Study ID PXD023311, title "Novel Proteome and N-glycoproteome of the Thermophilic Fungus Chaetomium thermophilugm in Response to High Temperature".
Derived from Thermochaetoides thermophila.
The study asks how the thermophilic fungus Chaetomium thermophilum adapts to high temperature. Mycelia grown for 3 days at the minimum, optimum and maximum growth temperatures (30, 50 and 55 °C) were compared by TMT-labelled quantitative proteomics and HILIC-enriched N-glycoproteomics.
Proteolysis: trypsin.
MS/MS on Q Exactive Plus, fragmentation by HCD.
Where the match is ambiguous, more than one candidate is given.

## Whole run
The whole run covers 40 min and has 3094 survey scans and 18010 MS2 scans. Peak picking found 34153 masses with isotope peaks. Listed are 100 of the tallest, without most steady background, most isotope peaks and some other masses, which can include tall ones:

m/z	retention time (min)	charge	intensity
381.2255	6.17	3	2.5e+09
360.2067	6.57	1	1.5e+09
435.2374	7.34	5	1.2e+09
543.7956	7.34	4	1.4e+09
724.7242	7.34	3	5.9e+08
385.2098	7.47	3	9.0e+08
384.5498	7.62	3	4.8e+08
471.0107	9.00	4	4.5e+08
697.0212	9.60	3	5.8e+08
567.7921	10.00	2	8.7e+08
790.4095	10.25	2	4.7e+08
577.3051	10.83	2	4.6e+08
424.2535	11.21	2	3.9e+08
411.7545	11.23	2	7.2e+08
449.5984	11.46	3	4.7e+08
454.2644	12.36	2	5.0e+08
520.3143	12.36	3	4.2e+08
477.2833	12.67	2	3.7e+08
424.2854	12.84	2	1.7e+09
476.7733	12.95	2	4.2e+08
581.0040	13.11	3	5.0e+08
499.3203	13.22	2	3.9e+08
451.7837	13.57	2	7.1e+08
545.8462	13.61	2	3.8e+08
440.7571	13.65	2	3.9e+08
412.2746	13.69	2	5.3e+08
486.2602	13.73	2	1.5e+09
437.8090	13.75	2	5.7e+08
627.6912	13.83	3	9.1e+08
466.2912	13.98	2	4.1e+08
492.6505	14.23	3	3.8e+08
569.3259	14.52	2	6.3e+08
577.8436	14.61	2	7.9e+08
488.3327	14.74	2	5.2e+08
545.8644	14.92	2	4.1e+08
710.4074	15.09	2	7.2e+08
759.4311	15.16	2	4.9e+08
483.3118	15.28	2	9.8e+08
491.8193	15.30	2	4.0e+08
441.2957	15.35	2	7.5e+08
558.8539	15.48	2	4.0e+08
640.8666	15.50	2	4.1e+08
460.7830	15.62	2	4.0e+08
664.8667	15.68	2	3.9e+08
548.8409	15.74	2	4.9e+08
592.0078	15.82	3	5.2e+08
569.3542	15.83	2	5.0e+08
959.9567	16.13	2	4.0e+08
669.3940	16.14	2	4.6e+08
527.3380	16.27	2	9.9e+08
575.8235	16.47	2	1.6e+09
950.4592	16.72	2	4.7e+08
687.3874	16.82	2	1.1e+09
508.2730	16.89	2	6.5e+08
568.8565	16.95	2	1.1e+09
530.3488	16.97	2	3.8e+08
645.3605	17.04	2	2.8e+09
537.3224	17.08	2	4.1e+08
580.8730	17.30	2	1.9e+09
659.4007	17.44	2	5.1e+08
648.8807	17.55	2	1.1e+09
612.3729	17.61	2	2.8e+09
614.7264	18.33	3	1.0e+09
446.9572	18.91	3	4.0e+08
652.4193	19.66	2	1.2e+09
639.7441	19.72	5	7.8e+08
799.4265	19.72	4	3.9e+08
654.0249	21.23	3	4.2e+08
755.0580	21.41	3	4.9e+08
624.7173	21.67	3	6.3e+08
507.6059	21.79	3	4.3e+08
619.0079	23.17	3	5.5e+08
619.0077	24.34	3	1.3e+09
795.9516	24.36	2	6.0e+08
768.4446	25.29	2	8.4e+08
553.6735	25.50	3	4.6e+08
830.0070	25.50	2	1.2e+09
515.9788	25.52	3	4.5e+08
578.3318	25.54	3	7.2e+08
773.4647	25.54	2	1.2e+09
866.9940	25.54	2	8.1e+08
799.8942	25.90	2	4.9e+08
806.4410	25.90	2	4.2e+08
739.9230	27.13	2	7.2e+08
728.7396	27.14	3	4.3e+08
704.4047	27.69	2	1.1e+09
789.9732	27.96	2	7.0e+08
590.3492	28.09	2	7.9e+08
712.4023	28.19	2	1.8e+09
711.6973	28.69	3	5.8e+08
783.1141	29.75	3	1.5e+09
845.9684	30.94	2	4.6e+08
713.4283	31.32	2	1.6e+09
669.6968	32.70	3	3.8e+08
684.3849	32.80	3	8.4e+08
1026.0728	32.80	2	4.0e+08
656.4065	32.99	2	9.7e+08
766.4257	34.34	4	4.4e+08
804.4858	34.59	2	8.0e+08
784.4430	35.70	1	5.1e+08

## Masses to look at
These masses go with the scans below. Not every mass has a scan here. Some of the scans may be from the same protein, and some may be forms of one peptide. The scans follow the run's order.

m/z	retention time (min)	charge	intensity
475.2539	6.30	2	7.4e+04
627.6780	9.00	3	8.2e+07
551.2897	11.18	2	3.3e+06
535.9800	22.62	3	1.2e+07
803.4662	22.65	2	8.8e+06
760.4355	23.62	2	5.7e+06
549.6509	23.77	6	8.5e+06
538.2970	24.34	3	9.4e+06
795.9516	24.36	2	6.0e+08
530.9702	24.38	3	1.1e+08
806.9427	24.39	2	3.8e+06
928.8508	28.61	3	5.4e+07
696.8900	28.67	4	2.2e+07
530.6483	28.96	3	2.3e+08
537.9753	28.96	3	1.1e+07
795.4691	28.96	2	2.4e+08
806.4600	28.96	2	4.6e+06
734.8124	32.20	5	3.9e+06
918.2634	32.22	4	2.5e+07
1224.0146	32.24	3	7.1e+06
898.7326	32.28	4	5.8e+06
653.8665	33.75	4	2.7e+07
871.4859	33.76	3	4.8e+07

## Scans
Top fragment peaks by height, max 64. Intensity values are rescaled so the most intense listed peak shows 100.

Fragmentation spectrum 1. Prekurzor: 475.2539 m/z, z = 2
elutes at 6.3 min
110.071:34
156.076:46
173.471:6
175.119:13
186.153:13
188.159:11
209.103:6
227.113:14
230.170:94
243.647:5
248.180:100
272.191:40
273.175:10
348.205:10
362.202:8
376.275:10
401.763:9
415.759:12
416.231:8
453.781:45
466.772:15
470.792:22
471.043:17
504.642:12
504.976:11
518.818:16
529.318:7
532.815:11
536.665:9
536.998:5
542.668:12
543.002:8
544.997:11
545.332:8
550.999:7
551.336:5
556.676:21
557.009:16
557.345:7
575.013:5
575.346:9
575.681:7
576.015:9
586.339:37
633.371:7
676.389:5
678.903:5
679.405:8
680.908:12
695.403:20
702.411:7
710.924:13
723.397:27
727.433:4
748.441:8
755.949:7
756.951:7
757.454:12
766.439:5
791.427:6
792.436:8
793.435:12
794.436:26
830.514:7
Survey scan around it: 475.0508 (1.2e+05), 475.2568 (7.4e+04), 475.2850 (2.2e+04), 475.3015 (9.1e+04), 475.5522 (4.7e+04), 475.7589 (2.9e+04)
Labelled peaks: 156.08: y1, 227.11: y2, 416.23: b2, 529.32: b3, 586.34: b4, 723.40: b5, 362.20: b5++, 794.44: b6, 209.10: y2-H2O, 695.40: a5, 766.44: a6, 110.07: immonium H, 230.17: tag ion
Proposed peptide: [TMT6plex]-GELGHAH, 0.98

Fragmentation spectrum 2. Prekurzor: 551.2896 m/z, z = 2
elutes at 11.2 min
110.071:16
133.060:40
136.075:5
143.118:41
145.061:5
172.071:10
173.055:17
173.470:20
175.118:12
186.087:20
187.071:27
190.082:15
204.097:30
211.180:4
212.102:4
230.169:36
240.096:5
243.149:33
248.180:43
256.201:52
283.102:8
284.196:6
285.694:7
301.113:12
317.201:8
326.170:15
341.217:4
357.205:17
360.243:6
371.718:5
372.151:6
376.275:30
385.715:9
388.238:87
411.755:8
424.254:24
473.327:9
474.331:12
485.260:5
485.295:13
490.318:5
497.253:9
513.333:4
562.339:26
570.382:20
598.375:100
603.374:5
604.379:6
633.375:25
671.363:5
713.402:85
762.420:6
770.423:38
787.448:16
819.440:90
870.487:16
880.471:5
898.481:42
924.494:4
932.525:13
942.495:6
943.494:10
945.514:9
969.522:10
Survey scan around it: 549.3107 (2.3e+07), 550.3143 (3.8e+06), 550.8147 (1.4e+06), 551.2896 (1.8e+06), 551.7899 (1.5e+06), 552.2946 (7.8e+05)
Labelled peaks: 133.06: y1, 204.10: y2, 317.20: b1, 388.24: b2, 485.30: b3, 598.38: b4, 713.40: b5, 770.42: b6, 898.48: b7, 969.52: b8, 186.09: y2-H2O, 187.07: y2-NH3, 372.15: y4-NH3, 880.47: b7-H2O, 360.24: a2, 570.38: a4, 870.49: a7, 301.11: internal DGQ, 326.17: internal PID, 230.17: tag ion
Proposed peptide: [TMT6plex]-SAPIDGQAN, 0.99

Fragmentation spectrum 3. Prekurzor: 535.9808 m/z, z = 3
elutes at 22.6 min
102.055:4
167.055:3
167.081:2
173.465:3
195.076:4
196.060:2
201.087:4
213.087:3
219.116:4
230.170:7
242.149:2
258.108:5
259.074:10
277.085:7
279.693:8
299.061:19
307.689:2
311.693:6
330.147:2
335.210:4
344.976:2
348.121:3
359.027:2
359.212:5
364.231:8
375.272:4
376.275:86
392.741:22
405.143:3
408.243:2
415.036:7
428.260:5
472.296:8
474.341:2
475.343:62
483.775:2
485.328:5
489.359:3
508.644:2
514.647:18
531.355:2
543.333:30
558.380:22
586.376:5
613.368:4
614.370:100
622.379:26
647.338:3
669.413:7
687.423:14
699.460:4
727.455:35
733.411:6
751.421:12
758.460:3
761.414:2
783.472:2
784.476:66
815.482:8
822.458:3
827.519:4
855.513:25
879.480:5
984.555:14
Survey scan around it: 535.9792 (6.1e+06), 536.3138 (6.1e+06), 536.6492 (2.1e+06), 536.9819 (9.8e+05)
Labelled peaks: 376.28: y1, 475.34: y2, 622.38: y3, 311.69: y3++, 751.42: y4, 822.46: y5, 879.48: y6, 359.21: b1, 472.30: b2, 543.33: b3, 614.37: b4, 727.46: b5, 784.48: b6, 855.51: b7, 984.56: b8, 558.38: y3-CH4SO, 279.69: y3-CH4SO++, 687.42: y4-CH4SO, 733.41: y4-H2O, 758.46: y5-CH4SO, 815.48: y6-CH4SO, 586.38: a4, 699.46: a5, 827.52: a7, 514.65: prec-CH4SO+++, 201.09: internal AE, 242.15: internal ALG, 258.11: internal GAE, 259.07: internal EM[Oxidation]-H2O, 277.09: internal EM[Oxidation], 348.12: internal AEM[Oxidation], 405.14: internal GAEM[Oxidation], 102.06: immonium E, 230.17: tag ion
Proposed peptide: [TMT6plex]-ELAALGAEM[Oxidation]VK[TMT6plex], 0.99

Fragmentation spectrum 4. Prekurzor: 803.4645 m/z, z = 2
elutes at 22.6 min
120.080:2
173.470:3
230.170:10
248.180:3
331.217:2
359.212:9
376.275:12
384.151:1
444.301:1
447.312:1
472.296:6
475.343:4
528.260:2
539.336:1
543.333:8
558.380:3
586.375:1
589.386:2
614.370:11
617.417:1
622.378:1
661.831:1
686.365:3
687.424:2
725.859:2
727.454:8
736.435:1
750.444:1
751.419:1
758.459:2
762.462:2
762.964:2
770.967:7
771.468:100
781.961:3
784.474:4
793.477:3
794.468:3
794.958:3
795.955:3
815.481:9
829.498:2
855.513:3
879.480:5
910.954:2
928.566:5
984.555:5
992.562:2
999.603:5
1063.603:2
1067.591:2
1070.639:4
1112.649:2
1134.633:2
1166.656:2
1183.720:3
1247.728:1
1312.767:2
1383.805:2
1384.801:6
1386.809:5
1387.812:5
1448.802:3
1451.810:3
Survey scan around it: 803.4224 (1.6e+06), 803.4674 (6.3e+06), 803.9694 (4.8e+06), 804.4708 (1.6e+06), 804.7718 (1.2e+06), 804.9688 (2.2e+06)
Same neutral mass as scan 3, in a different charge state and at about the same time. Shared peaks include that scan's b6, b7, b8, y1, y2, y3, y4 and y6.
Labelled peaks: 376.28: y1, 475.34: y2, 622.38: y3, 751.42: y4, 879.48: y6, 992.56: y7, 1063.60: y8, 1134.63: y9, 1247.73: y10, 359.21: b1, 472.30: b2, 543.33: b3, 614.37: b4, 727.45: b5, 784.47: b6, 855.51: b7, 984.56: b8, 558.38: y3-CH4SO, 687.42: y4-CH4SO, 758.46: y5-CH4SO, 815.48: y6-CH4SO, 928.57: y7-CH4SO, 999.60: y8-CH4SO, 1070.64: y9-CH4SO, 1183.72: y10-CH4SO, 1067.59: b9-CH4SO, 1166.66: b10-CH4SO, 331.22: a1, 444.30: a2, 586.38: a4, 771.47: prec-CH4SO++, 794.96: prec-NH3++, 230.17: tag ion
Proposed peptide: [TMT6plex]-ELAALGAEM[Oxidation]VK[TMT6plex], 0.99

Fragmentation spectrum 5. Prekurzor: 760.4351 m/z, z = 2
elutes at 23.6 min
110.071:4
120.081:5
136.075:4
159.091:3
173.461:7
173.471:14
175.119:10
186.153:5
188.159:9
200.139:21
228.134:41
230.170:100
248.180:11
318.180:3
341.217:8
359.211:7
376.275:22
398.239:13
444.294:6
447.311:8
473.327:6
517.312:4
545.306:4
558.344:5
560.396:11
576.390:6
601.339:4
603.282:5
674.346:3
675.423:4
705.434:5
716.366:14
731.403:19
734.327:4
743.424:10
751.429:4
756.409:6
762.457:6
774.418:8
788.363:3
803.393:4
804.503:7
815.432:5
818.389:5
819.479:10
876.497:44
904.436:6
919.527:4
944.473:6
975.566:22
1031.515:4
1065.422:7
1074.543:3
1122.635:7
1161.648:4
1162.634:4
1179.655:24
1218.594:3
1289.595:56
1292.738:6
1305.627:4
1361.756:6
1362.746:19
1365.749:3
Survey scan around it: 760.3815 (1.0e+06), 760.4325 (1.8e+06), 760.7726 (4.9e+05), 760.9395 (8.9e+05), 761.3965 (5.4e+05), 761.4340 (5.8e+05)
Labelled peaks: 376.28: y1, 576.39: y3, 705.43: y4, 804.50: y5, 919.53: y6, 1161.65: y8, 359.21: b1, 601.34: b3, 716.37: b4, 815.43: b5, 944.47: b6, 1031.52: b7, 751.43: prec-H2O++, 230.17: tag ion
Proposed peptide: [TMT6plex]-ELEDVESLK[TMT6plex], 0.90

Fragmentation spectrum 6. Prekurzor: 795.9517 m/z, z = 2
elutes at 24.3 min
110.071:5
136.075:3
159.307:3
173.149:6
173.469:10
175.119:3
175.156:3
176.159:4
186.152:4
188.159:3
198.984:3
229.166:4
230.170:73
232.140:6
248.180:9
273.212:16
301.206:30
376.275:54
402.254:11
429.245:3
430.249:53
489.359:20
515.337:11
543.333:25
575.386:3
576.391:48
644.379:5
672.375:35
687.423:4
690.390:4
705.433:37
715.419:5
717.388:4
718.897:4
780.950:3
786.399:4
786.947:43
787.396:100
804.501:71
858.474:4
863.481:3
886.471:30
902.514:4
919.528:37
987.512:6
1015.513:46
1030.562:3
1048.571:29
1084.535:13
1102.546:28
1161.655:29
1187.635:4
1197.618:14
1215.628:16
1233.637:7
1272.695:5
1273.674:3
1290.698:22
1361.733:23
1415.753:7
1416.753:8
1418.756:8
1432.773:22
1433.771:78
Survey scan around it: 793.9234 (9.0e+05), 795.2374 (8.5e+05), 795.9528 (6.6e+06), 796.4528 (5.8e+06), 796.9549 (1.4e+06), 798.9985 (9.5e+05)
Against scan 5, the neutral mass is about 71.03 Da heavier. The peaks in common include scan 5's y1, y3, y4, y5, y6 and y8. Shifted by that mass: that scan's b1 to 430.25 (b2 here), b3 to 672.38 (b4 here), b4 to 787.40 (b5 here), b5 to 886.47 (b6 here), b6 to 1015.51 (b7 here).
Labelled peaks: 376.28: y1, 489.36: y2, 576.39: y3, 705.43: y4, 804.50: y5, 919.53: y6, 1048.57: y7, 1161.66: y8, 1290.70: y9, 301.21: b1, 430.25: b2, 543.33: b3, 672.38: b4, 787.40: b5, 886.47: b6, 1015.51: b7, 1102.55: b8, 1215.63: b9, 687.42: y4-H2O, 1030.56: y7-H2O, 1272.70: y9-H2O, 1273.67: y9-NH3, 1084.54: b8-H2O, 1197.62: b9-H2O, 273.21: a1, 402.25: a2, 515.34: a3, 644.38: a4, 858.47: a6, 987.51: a7, 1187.64: a9, 786.95: prec-H2O++, 230.17: tag ion
Proposed peptide: [TMT6plex]-AELEDVESLK[TMT6plex], 0.99

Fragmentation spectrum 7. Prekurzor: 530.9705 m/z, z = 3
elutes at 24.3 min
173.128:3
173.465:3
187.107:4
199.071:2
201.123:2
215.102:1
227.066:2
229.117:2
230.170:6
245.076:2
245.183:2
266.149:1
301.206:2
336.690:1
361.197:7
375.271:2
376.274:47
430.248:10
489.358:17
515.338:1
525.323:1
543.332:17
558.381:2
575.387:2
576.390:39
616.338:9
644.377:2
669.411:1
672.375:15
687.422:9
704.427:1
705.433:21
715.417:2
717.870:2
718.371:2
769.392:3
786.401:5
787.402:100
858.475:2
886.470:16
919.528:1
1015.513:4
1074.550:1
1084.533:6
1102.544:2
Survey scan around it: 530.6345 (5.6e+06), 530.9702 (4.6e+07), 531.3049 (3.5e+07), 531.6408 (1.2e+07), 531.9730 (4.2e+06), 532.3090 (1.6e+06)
The same neutral mass as scan 6, at another charge and at about the same time. The peaks in common include scan 6's b6, b7, b8, y1, y2, y3, y4 and y6.
Labelled peaks: 376.27: y1, 489.36: y2, 245.18: y2++, 576.39: y3, 705.43: y4, 919.53: y6, 301.21: b1, 430.25: b2, 543.33: b3, 672.38: b4, 787.40: b5, 886.47: b6, 1015.51: b7, 1102.54: b8, 558.38: y3-H2O, 687.42: y4-H2O, 525.32: b3-H2O, 769.39: b5-H2O, 1084.53: b8-H2O, 515.34: a3, 644.38: a4, 858.48: a6, 1074.55: a8, 173.13: internal SL-CO, 187.11: internal DV-CO, 201.12: internal SL, 215.10: internal DV, 227.07: internal ED-H2O, 229.12: internal VE, 245.08: internal ED, 230.17: tag ion
Proposed peptide: [TMT6plex]-AELEDVESLK[TMT6plex], 0.99

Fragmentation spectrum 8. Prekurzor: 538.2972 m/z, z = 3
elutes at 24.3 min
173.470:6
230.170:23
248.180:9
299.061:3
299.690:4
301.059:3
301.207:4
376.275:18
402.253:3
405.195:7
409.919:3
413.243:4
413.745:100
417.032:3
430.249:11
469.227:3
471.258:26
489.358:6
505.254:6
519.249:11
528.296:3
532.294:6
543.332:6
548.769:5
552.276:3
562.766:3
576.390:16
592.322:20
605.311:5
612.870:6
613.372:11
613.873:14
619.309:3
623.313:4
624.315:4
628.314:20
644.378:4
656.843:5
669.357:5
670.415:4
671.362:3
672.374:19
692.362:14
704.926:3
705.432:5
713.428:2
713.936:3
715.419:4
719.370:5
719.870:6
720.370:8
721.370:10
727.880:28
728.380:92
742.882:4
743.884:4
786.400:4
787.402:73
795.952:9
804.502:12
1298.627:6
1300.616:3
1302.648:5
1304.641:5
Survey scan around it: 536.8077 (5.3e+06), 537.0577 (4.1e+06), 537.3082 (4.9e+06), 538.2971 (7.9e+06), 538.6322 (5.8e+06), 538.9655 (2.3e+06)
Against scan 7, this peptide measures about 21.98 Da heavier. Recurring here: that scan's b1, b2, b3, b4, y1, y2, y3 and y4.
Labelled peaks: 376.28: y1, 489.36: y2, 576.39: y3, 705.43: y4, 804.50: y5, 471.26: y6++, 592.32: y8++, 656.84: y9++, 301.21: b1, 430.25: b2, 543.33: b3, 672.37: b4, 402.25: a2, 644.38: a4, 532.29: prec-H2O+++, 230.17: tag ion
Proposed peptide: [TMT6plex]-AELEDVESLK[TMT6plex], carrying a sodium ion in place of a proton (+21.982 Da) at an undetermined site, 0.90

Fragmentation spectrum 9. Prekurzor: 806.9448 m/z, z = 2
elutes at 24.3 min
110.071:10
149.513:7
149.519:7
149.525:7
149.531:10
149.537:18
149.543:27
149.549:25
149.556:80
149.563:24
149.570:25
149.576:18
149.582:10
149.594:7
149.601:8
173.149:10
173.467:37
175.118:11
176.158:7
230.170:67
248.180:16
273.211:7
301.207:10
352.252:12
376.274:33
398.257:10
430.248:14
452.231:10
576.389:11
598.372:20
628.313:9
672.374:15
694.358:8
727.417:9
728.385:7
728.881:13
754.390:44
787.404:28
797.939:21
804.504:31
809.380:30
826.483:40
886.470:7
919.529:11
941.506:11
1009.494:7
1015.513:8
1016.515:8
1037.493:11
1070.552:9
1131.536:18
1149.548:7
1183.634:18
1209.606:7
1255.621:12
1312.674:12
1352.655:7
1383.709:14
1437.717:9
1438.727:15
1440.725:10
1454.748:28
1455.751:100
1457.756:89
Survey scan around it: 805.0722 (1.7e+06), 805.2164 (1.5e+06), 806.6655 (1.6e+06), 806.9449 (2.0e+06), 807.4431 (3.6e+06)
The same neutral mass as scan 8, at another charge and at about the same time. A modification may sit on another residue here, which would move the fragments between the two sites. Recurring here: scan 8's b1, b2, b4, y1 and y3.
Labelled peaks: 376.27: y1, 576.39: y3, 727.42: y4, 826.48: y5, 941.51: y6, 1070.55: y7, 1183.63: y8, 1312.67: y9, 301.21: b1, 430.25: b2, 672.37: b4, 787.40: b5, 886.47: b6, 1037.49: b7, 273.21: a1, 1009.49: a7, 797.94: prec-H2O++, 230.17: tag ion
Proposed peptide: [TMT6plex]-AELEDVESLK[TMT6plex] with a sodium ion in place of a proton (+21.982 Da); the site is not settled, 0.90

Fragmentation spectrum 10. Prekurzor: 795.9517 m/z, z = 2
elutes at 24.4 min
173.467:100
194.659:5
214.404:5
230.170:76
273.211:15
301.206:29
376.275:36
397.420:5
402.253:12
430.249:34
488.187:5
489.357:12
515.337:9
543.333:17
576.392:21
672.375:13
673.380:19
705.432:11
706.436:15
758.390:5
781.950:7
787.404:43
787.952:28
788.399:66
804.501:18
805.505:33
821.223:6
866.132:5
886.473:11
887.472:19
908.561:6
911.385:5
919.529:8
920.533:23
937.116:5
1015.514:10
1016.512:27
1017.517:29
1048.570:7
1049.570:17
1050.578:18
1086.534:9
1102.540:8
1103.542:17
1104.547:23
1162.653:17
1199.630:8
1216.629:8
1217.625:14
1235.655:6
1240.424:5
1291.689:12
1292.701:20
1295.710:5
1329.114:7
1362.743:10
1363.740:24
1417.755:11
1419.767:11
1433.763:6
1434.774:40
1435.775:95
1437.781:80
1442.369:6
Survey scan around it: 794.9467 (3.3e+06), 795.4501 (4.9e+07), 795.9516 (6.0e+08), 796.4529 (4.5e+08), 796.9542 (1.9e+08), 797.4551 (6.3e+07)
The same precursor as scan 6 and at about the same time. Shared peaks include scan 6's b8, y1, y2, y3, y4, y5, y6 and y7.
Labelled peaks: 376.28: y1, 489.36: y2, 576.39: y3, 705.43: y4, 804.50: y5, 919.53: y6, 1048.57: y7, 301.21: b1, 430.25: b2, 543.33: b3, 672.38: b4, 787.40: b5, 886.47: b6, 1015.51: b7, 1102.54: b8, 273.21: a1, 402.25: a2, 515.34: a3, 230.17: tag ion
Proposed peptide: [TMT6plex]-AELEDVESLK[TMT6plex], 0.99

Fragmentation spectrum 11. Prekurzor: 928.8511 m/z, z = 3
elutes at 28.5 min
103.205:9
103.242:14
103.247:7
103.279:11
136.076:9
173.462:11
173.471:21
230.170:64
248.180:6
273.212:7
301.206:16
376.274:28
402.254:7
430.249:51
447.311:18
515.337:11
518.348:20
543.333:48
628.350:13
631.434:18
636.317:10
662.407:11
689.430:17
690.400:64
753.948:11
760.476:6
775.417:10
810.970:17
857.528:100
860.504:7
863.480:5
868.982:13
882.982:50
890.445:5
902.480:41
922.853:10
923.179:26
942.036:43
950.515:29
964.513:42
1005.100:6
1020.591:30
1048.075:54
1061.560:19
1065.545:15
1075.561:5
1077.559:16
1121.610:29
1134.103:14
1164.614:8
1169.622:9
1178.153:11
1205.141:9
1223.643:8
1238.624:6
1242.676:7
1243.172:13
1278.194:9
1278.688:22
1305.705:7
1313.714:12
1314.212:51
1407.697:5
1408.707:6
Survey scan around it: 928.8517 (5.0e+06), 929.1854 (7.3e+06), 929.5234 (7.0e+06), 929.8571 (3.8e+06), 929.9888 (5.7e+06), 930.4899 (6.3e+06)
Labelled peaks: 376.27: y1, 447.31: y2, 518.35: y3, 631.43: y4, 760.48: y5, 857.53: y6, 1020.59: y7, 689.43: y8++, 753.95: y9++, 810.97: y10++, 860.50: y11++, 942.04: y12++, 1048.08: y14++, 1121.61: y15++, 1178.15: y16++, 1242.68: y17++, 301.21: b1, 430.25: b2, 543.33: b3, 690.40: b4, 902.48: b6, 1065.55: b7, 1164.61: b8, 1407.70: b10, 882.98: b11++, 964.51: b12++, 1077.56: b14++, 1134.10: b15++, 1169.62: b16++, 1205.14: b17++, 273.21: a1, 402.25: a2, 515.34: a3, 662.41: a4, 922.85: prec-H2O+++, 923.18: prec-NH3+++, 136.08: immonium Y, 230.17: tag ion, 1243.17: y17++ M+1, 1408.71: b10 M+1
Proposed peptide: [TMT6plex]-AEIFPDYVNEK[TMT6plex]YPELAAK[TMT6plex], 0.99

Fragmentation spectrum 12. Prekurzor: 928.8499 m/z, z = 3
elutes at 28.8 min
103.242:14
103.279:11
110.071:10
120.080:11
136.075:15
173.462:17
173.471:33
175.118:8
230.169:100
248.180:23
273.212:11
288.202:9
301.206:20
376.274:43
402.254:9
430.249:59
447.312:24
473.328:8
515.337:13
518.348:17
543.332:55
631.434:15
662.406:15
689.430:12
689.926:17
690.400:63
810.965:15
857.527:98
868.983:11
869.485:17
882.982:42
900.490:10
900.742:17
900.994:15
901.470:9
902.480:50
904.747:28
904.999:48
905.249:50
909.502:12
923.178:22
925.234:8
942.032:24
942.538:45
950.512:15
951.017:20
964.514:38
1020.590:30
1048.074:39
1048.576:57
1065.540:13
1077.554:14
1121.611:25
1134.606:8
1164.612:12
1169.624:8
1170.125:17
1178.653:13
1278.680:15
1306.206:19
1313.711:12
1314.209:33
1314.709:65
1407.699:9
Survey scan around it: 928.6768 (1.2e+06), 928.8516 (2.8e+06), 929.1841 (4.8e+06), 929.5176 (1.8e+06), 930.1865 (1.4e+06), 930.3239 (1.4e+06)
The same precursor as scan 11 and at about the same time. The peaks in common include scan 11's y4, y6, y7, y8++, y10++, y12++, y14++ and y15++.
Labelled peaks: 376.27: y1, 447.31: y2, 518.35: y3, 631.43: y4, 857.53: y6, 1020.59: y7, 689.43: y8++, 810.97: y10++, 942.03: y12++, 1048.07: y14++, 1121.61: y15++, 301.21: b1, 430.25: b2, 543.33: b3, 690.40: b4, 902.48: b6, 1065.54: b7, 1164.61: b8, 1407.70: b10, 882.98: b11++, 964.51: b12++, 1077.55: b14++, 1169.62: b16++, 273.21: a1, 402.25: a2, 515.34: a3, 662.41: a4, 923.18: prec-NH3+++, 120.08: immonium F, 136.08: immonium Y, 230.17: tag ion, 689.93: y8++ M+1, 942.54: y12++ M+1, 1048.58: y14++ M+1, 1170.13: b16++ M+1
Proposed peptide: [TMT6plex]-AEIFPDYVNEK[TMT6plex]YPELAAK[TMT6plex], 0.99

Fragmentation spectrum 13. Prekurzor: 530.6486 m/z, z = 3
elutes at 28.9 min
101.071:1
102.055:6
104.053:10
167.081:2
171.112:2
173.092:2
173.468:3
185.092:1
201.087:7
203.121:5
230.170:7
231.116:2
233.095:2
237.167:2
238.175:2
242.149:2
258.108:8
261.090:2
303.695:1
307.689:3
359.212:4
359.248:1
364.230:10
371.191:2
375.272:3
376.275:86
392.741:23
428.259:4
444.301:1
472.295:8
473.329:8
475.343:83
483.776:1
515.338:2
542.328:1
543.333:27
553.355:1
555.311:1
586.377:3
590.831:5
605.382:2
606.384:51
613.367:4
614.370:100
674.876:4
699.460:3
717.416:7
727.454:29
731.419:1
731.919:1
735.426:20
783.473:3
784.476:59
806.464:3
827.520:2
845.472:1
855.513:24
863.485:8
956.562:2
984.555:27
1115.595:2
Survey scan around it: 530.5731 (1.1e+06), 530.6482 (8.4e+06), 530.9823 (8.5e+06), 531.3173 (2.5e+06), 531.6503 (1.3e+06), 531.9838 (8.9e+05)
Relative to scan 4, the neutral mass is about 15.99 Da lighter. The peaks in common include that scan's b3, b4, b5, b6, b7, b8, y1 and y2. Shifted by that mass: that scan's y3 to 606.38, y4 to 735.43, y6 to 863.49.
Labelled peaks: 376.28: y1, 475.34: y2, 238.18: y2++, 606.38: y3, 303.70: y3++, 735.43: y4, 806.46: y5, 863.49: y6, 359.21: b1, 472.30: b2, 543.33: b3, 614.37: b4, 727.45: b5, 784.48: b6, 855.51: b7, 984.56: b8, 1115.60: b9, 359.25: y1-NH3, 717.42: y4-H2O, 845.47: y6-H2O, 444.30: a2, 515.34: a3, 586.38: a4, 699.46: a5, 827.52: a7, 956.56: a8, 171.11: internal LG, 173.09: internal AE-CO, 201.09: internal AE, 203.12: internal MV-CO, 231.12: internal MV, 233.10: internal EM-CO, 242.15: internal ALG, 258.11: internal GAE, 261.09: internal EM, 371.19: internal LGAE, 102.06: immonium E, 104.05: immonium M, 230.17: tag ion
Proposed peptide: [TMT6plex]-ELAALGAEMVK[TMT6plex], 0.99

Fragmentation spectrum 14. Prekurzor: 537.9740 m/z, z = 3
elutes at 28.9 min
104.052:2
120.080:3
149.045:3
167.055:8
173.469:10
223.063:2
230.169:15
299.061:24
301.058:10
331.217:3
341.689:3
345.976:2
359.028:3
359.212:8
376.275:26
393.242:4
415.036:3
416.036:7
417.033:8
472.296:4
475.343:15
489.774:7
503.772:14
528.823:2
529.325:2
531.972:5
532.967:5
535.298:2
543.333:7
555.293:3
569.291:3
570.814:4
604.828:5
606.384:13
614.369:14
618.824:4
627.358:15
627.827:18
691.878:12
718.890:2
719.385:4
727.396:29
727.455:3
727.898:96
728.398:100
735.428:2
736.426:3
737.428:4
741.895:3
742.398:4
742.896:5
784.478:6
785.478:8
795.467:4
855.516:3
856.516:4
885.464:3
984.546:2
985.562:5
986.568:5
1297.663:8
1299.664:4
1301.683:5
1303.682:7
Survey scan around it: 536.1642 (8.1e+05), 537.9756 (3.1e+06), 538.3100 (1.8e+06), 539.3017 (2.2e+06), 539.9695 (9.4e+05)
Compared with scan 13, the neutral mass is about 21.98 Da heavier. The peaks in common include that scan's b3, b4, b5, b6, b7, y1, y2 and y3. Moved by the same mass: scan 13's y6 to 885.46.
Labelled peaks: 376.28: y1, 475.34: y2, 606.38: y3, 885.46: y6, 535.30: y8++, 570.81: y9++, 627.36: y10++, 359.21: b1, 472.30: b2, 543.33: b3, 614.37: b4, 727.46: b5, 784.48: b6, 855.52: b7, 331.22: a1, 531.97: prec-H2O+++, 104.05: immonium M, 230.17: tag ion
Proposed peptide: [TMT6plex]-ELAALGAEMVK[TMT6plex], carrying a sodium ion in place of a proton (+21.982 Da) at an undetermined site, 0.90

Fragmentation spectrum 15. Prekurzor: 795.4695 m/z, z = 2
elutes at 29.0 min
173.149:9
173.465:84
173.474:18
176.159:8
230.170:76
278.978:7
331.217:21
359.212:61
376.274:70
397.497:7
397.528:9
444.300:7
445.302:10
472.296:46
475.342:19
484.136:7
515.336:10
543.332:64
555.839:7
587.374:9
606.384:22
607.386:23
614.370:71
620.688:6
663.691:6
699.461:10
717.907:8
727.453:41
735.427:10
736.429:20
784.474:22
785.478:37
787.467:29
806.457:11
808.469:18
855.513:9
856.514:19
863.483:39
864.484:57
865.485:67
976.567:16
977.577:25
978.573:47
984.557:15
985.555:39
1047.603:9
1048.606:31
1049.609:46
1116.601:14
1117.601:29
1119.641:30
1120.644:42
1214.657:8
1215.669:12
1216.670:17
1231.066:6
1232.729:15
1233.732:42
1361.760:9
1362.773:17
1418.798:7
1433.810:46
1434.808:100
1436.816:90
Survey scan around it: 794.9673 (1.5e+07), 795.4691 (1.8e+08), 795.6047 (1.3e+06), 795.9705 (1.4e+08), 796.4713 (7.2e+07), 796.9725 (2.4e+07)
The same neutral mass as scan 13, at another charge and at about the same time. The peaks in common include scan 13's b7, b8, y1, y2, y3, y4, y5 and y6.
Labelled peaks: 376.27: y1, 475.34: y2, 606.38: y3, 735.43: y4, 806.46: y5, 863.48: y6, 976.57: y7, 1047.60: y8, 359.21: b1, 472.30: b2, 543.33: b3, 614.37: b4, 727.45: b5, 784.47: b6, 855.51: b7, 984.56: b8, 1214.66: b10, 331.22: a1, 444.30: a2, 515.34: a3, 699.46: a5, 230.17: tag ion, 1215.67: b10 M+1, 1216.67: b10 M+2
Proposed peptide: [TMT6plex]-ELAALGAEMVK[TMT6plex], 0.99

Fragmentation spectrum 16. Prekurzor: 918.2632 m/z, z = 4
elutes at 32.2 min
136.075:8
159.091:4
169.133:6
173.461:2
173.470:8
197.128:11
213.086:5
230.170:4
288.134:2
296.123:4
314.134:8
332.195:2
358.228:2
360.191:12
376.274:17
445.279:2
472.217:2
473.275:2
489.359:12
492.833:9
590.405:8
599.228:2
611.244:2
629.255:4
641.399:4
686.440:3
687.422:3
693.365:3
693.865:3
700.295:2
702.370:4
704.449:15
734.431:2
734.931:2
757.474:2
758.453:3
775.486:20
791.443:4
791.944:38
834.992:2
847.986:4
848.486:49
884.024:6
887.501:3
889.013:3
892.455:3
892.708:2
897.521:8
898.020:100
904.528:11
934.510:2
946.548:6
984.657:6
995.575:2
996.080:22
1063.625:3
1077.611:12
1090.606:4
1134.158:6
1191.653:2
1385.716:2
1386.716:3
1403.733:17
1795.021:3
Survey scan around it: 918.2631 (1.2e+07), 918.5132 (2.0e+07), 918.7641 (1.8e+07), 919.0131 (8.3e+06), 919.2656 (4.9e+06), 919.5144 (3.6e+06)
Labelled peaks: 376.27: y1, 489.36: y2, 590.41: y3, 704.45: y4, 775.49: y5, 904.53: y6, 1090.61: y7, 1191.65: y8, 1403.73: y10, 702.37: y10++, 358.23: b1, 984.66: b5, 492.83: b5++, 641.40: b8++, 734.43: b10++, 791.94: b11++, 848.49: b12++, 1795.02: b13, 898.02: b13++, 946.55: b14++, 996.08: b15++, 1077.61: b16++, 1134.16: b17++, 686.44: y4-H2O, 687.42: y4-NH3, 757.47: y5-H2O, 758.45: y5-NH3, 887.50: y6-NH3, 1385.72: y10-H2O, 1386.72: y10-NH3, 693.37: y10-H2O++, 889.01: b13-H2O++, 169.13: internal VP-CO, 197.13: internal VP, 213.09: internal PD, 288.13: internal TW, 296.12: internal PDT-H2O, 314.13: internal PDT, 360.19: internal PVY, 473.28: internal PVYI, 599.23: internal PAEGED, 629.26: internal PDTWE, 700.30: internal PDTWEA, 136.08: immonium Y, 159.09: immonium W, 230.17: tag ion, 693.87: y10-H2O++ M+1, 734.93: b10++ M+1
Proposed peptide: [TMT6plex]-QVGLK[TMT6plex]PAEGEDLVPVYIPDTWEANTLK[TMT6plex], 0.99

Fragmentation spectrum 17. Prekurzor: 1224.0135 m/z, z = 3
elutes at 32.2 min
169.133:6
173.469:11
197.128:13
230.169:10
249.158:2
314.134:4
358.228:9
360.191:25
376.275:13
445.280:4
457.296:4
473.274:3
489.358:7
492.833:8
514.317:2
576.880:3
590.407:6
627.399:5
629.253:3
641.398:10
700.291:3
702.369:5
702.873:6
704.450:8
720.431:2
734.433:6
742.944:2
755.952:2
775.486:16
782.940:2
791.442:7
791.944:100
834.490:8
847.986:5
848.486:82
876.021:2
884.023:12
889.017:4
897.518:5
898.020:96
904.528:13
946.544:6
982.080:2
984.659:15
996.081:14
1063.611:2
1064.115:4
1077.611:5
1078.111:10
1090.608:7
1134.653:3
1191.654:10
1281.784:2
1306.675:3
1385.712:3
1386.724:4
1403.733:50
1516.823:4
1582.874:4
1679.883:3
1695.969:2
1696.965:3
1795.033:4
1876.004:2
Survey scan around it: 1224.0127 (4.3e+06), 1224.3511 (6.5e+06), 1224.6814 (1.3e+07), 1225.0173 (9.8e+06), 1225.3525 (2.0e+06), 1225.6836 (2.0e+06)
Same neutral mass as scan 16, at another charge and at about the same time. Recurring here: that scan's y3, y4, y5, y6, y7, y8, y10 and y10++.
Labelled peaks: 376.28: y1, 489.36: y2, 590.41: y3, 704.45: y4, 775.49: y5, 904.53: y6, 1090.61: y7, 1191.65: y8, 1306.68: y9, 1403.73: y10, 702.37: y10++, 1516.82: y11, 1679.88: y12, 1876.00: y14, 358.23: b1, 457.30: b2, 514.32: b3, 627.40: b4, 984.66: b5, 492.83: b5++, 576.88: b7++, 1281.78: b8, 641.40: b8++, 734.43: b10++, 1582.87: b11, 791.94: b11++, 1695.97: b12, 848.49: b12++, 1795.03: b13, 898.02: b13++, 946.54: b14++, 996.08: b15++, 1077.61: b16++, 1385.71: y10-H2O, 782.94: b11-H2O++, 889.02: b13-H2O++, 169.13: internal VP-CO, 197.13: internal VP, 314.13: internal PDT, 360.19: internal PVY, 473.27: internal PVYI, 629.25: internal PDTWE, 700.29: internal PDTWEA, 230.17: tag ion, 702.87: y10++ M+1, 1078.11: b16++ M+1, 1386.72: y10-H2O M+1, 1696.97: b12 M+1
Proposed peptide: [TMT6plex]-QVGLK[TMT6plex]PAEGEDLVPVYIPDTWEANTLK[TMT6plex], 0.99

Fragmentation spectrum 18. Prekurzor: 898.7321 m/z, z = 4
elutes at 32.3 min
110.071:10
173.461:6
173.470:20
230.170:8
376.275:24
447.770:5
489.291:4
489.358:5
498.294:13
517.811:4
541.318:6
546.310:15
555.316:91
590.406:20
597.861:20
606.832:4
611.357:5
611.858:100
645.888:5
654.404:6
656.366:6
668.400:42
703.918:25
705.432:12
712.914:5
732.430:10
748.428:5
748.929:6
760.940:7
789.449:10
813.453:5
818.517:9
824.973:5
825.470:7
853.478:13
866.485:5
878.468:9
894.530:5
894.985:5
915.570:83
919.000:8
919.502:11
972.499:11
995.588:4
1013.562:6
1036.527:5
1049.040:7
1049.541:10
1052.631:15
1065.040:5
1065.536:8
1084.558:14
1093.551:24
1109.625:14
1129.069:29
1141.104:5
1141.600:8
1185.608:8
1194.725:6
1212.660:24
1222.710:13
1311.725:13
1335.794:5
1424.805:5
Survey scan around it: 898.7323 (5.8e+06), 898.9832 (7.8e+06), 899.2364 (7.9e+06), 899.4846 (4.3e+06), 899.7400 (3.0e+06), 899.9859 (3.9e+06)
Labelled peaks: 376.28: y1, 489.36: y2, 590.41: y3, 705.43: y4, 818.52: y5, 915.57: y6, 1052.63: y7, 1212.66: y8, 606.83: y8++, 1311.73: y9, 656.37: y9++, 1424.81: y10, 712.91: y10++, 748.43: y11++, 878.47: y13++, 972.50: y15++, 1036.53: y17++, 1065.04: y18++, 1093.55: y19++, 1129.07: y20++, 1185.61: y21++, 894.53: b7, 447.77: b7++, 995.59: b8, 498.29: b8++, 1109.63: b9, 555.32: b9++, 1222.71: b10, 611.86: b10++, 1335.79: b11, 668.40: b11++, 703.92: b12++, 732.43: b13++, 760.94: b14++, 789.45: b15++, 824.97: b16++, 853.48: b17++, 919.00: b18++, 1049.04: b20++, 1084.56: b21++, 1141.10: b22++, 517.81: y7-H2O++, 489.29: b8-H2O++, 546.31: b9-H2O++, 110.07: immonium H, 230.17: tag ion, 748.93: y11++ M+1, 825.47: b16++ M+1, 919.50: b18++ M+1, 1049.54: b20++ M+1, 1065.54: y18++ M+1, 1141.60: b22++ M+1
Proposed peptide: [TMT6plex]-RAPPTAATNLIAGGGAGMMEALVC[Carbamidomethyl]HPLDTIK[TMT6plex], 0.99

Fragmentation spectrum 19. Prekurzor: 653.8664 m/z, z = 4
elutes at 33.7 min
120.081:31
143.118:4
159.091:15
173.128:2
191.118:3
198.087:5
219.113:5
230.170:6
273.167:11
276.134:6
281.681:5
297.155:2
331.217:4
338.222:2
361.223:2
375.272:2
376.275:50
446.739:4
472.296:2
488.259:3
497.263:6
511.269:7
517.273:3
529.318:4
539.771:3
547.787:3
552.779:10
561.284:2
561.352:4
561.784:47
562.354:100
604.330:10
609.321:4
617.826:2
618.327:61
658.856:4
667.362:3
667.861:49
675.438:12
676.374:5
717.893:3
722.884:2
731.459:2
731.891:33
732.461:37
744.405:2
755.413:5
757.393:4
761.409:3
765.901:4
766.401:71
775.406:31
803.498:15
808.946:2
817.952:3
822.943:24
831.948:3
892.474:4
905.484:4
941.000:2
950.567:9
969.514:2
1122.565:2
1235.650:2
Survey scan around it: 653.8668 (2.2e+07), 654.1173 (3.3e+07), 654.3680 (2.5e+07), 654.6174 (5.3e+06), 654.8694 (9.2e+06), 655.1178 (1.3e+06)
Labelled peaks: 376.28: y1, 562.35: y2, 281.68: y2++, 675.44: y3, 338.22: y3++, 732.46: y4, 803.50: y5, 950.57: y6, 331.22: b1, 529.32: b3, 755.41: b5, 892.47: b6, 446.74: b6++, 497.26: b7++, 1122.57: b8, 561.78: b8++, 1235.65: b9, 618.33: b9++, 667.86: b10++, 731.89: b11++, 775.41: b12++, 831.95: b13++, 905.48: b14++, 941.00: b15++, 969.51: b16++, 273.17: y2-NH3++, 488.26: b7-H2O++, 552.78: b8-H2O++, 609.32: b9-H2O++, 658.86: b10-H2O++, 722.88: b11-H2O++, 766.40: b12-H2O++, 822.94: b13-H2O++, 191.12: internal FA-CO, 219.11: internal FA, 276.13: internal FAG, 120.08: immonium F, 159.09: immonium W, 230.17: tag ion
Proposed peptide: [TMT6plex]-TPTPEHTEIVQSIFAGLWK[TMT6plex], 0.99

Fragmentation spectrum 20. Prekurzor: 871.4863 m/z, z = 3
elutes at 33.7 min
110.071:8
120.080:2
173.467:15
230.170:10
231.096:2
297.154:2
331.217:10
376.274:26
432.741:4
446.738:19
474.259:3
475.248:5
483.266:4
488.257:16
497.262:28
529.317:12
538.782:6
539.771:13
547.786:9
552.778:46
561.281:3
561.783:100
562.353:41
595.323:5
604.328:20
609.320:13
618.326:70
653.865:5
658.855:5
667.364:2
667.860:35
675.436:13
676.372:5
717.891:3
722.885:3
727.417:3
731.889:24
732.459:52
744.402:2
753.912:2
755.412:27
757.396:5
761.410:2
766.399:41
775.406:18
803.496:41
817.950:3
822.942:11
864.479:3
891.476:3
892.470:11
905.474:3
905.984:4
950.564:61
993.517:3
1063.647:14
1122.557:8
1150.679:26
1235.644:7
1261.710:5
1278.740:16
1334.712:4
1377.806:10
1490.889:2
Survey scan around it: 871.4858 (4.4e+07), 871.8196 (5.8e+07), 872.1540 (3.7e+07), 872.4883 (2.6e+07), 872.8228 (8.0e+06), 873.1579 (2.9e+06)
The same neutral mass as scan 19, in a different charge state and at about the same time. Shared peaks include that scan's b12++, b14++, y1, y2, y3, y4, y5 and y6.
Labelled peaks: 376.27: y1, 562.35: y2, 675.44: y3, 732.46: y4, 803.50: y5, 950.56: y6, 1063.65: y7, 1150.68: y8, 1278.74: y9, 1377.81: y10, 1490.89: y11, 761.41: y18+++, 331.22: b1, 529.32: b3, 755.41: b5, 892.47: b6, 446.74: b6++, 993.52: b7, 497.26: b7++, 1122.56: b8, 561.78: b8++, 1235.64: b9, 618.33: b9++, 1334.71: b10, 667.86: b10++, 731.89: b11++, 775.41: b12++, 905.47: b14++, 1261.71: y9-NH3, 488.26: b7-H2O++, 552.78: b8-H2O++, 609.32: b9-H2O++, 658.86: b10-H2O++, 722.89: b11-H2O++, 766.40: b12-H2O++, 822.94: b13-H2O++, 727.42: a5, 864.48: a6, 231.10: internal TE, 110.07: immonium H, 120.08: immonium F, 230.17: tag ion, 905.98: b14++ M+1
Proposed peptide: [TMT6plex]-TPTPEHTEIVQSIFAGLWK[TMT6plex], 0.99

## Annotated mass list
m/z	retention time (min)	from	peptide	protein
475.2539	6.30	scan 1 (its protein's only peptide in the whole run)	[TMT6plex]-GELGHAH	Delta 8-(E)-sphingolipid desaturase (G0SB19) (rests on one peptide)
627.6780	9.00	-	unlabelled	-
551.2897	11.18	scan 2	[TMT6plex]-SAPIDGQAN	methionine--tRNA ligase (G0S6M0)
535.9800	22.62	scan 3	[TMT6plex]-ELAALGAEM[Oxidation]VK[TMT6plex]	NmrA-like domain-containing protein (G0SFV9)
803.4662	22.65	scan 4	[TMT6plex]-ELAALGAEM[Oxidation]VK[TMT6plex]	NmrA-like domain-containing protein (G0SFV9)
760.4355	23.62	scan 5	[TMT6plex]-ELEDVESLK[TMT6plex]	NmrA-like domain-containing protein (G0SFV9)
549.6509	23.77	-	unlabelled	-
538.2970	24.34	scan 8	[TMT6plex]-AELEDVESLK[TMT6plex] + a sodium ion in place of a proton (+21.982 Da) (site open)	NmrA-like domain-containing protein (G0SFV9)
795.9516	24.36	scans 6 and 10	[TMT6plex]-AELEDVESLK[TMT6plex]	NmrA-like domain-containing protein (G0SFV9)
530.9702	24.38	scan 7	[TMT6plex]-AELEDVESLK[TMT6plex]	NmrA-like domain-containing protein (G0SFV9)
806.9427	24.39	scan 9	[TMT6plex]-AELEDVESLK[TMT6plex] with a sodium ion in place of a proton (+21.982 Da); the site is not settled	NmrA-like domain-containing protein (G0SFV9)
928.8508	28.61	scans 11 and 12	[TMT6plex]-AEIFPDYVNEK[TMT6plex]YPELAAK[TMT6plex]	NmrA-like domain-containing protein (G0SFV9)
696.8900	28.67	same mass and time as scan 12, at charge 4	[TMT6plex]-AEIFPDYVNEK[TMT6plex]YPELAAK[TMT6plex]	NmrA-like domain-containing protein (G0SFV9)
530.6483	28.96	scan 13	[TMT6plex]-ELAALGAEMVK[TMT6plex]	NmrA-like domain-containing protein (G0SFV9)
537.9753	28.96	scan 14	[TMT6plex]-ELAALGAEMVK[TMT6plex] with a sodium ion in place of a proton (+21.982 Da) (unlocalised)	NmrA-like domain-containing protein (G0SFV9)
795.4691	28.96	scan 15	[TMT6plex]-ELAALGAEMVK[TMT6plex]	NmrA-like domain-containing protein (G0SFV9)
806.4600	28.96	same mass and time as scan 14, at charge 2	[TMT6plex]-ELAALGAEMVK[TMT6plex] with a sodium ion in place of a proton (+21.982 Da); the site is not settled	NmrA-like domain-containing protein (G0SFV9)
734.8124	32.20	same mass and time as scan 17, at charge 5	[TMT6plex]-QVGLK[TMT6plex]PAEGEDLVPVYIPDTWEANTLK[TMT6plex]	methionine--tRNA ligase (G0S6M0)
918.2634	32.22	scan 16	[TMT6plex]-QVGLK[TMT6plex]PAEGEDLVPVYIPDTWEANTLK[TMT6plex]	methionine--tRNA ligase (G0S6M0)
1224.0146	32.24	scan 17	[TMT6plex]-QVGLK[TMT6plex]PAEGEDLVPVYIPDTWEANTLK[TMT6plex]	methionine--tRNA ligase (G0S6M0)
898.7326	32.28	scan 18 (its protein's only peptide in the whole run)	[TMT6plex]-RAPPTAATNLIAGGGAGMMEALVC[Carbamidomethyl]HPLDTIK[TMT6plex]	Putative mitochondrial succinate-fumarate transporter protein (G0S3M5) (rests on one peptide)
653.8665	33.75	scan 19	[TMT6plex]-TPTPEHTEIVQSIFAGLWK[TMT6plex]	methionine--tRNA ligase (G0S6M0)
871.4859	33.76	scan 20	[TMT6plex]-TPTPEHTEIVQSIFAGLWK[TMT6plex]	methionine--tRNA ligase (G0S6M0)

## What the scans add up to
- Scans 2, 16, 17, 19 and 20: 3 peptides of methionine--tRNA ligase (CTHT_0026690, G0S6M0, Chaetomium thermophilum). These scans cover residues 108-126, 546-572 and 668-676 of its 676 residues.
- Scans 3, 4, 5, 6, 7, 8, 9, 10, 11, 12, 13, 14 and 15: 4 peptides of NmrA-like domain-containing protein (CTHT_0072310, G0SFV9, Chaetomium thermophilum). These scans cover residues 52-72 and 164-181 of its 356 residues.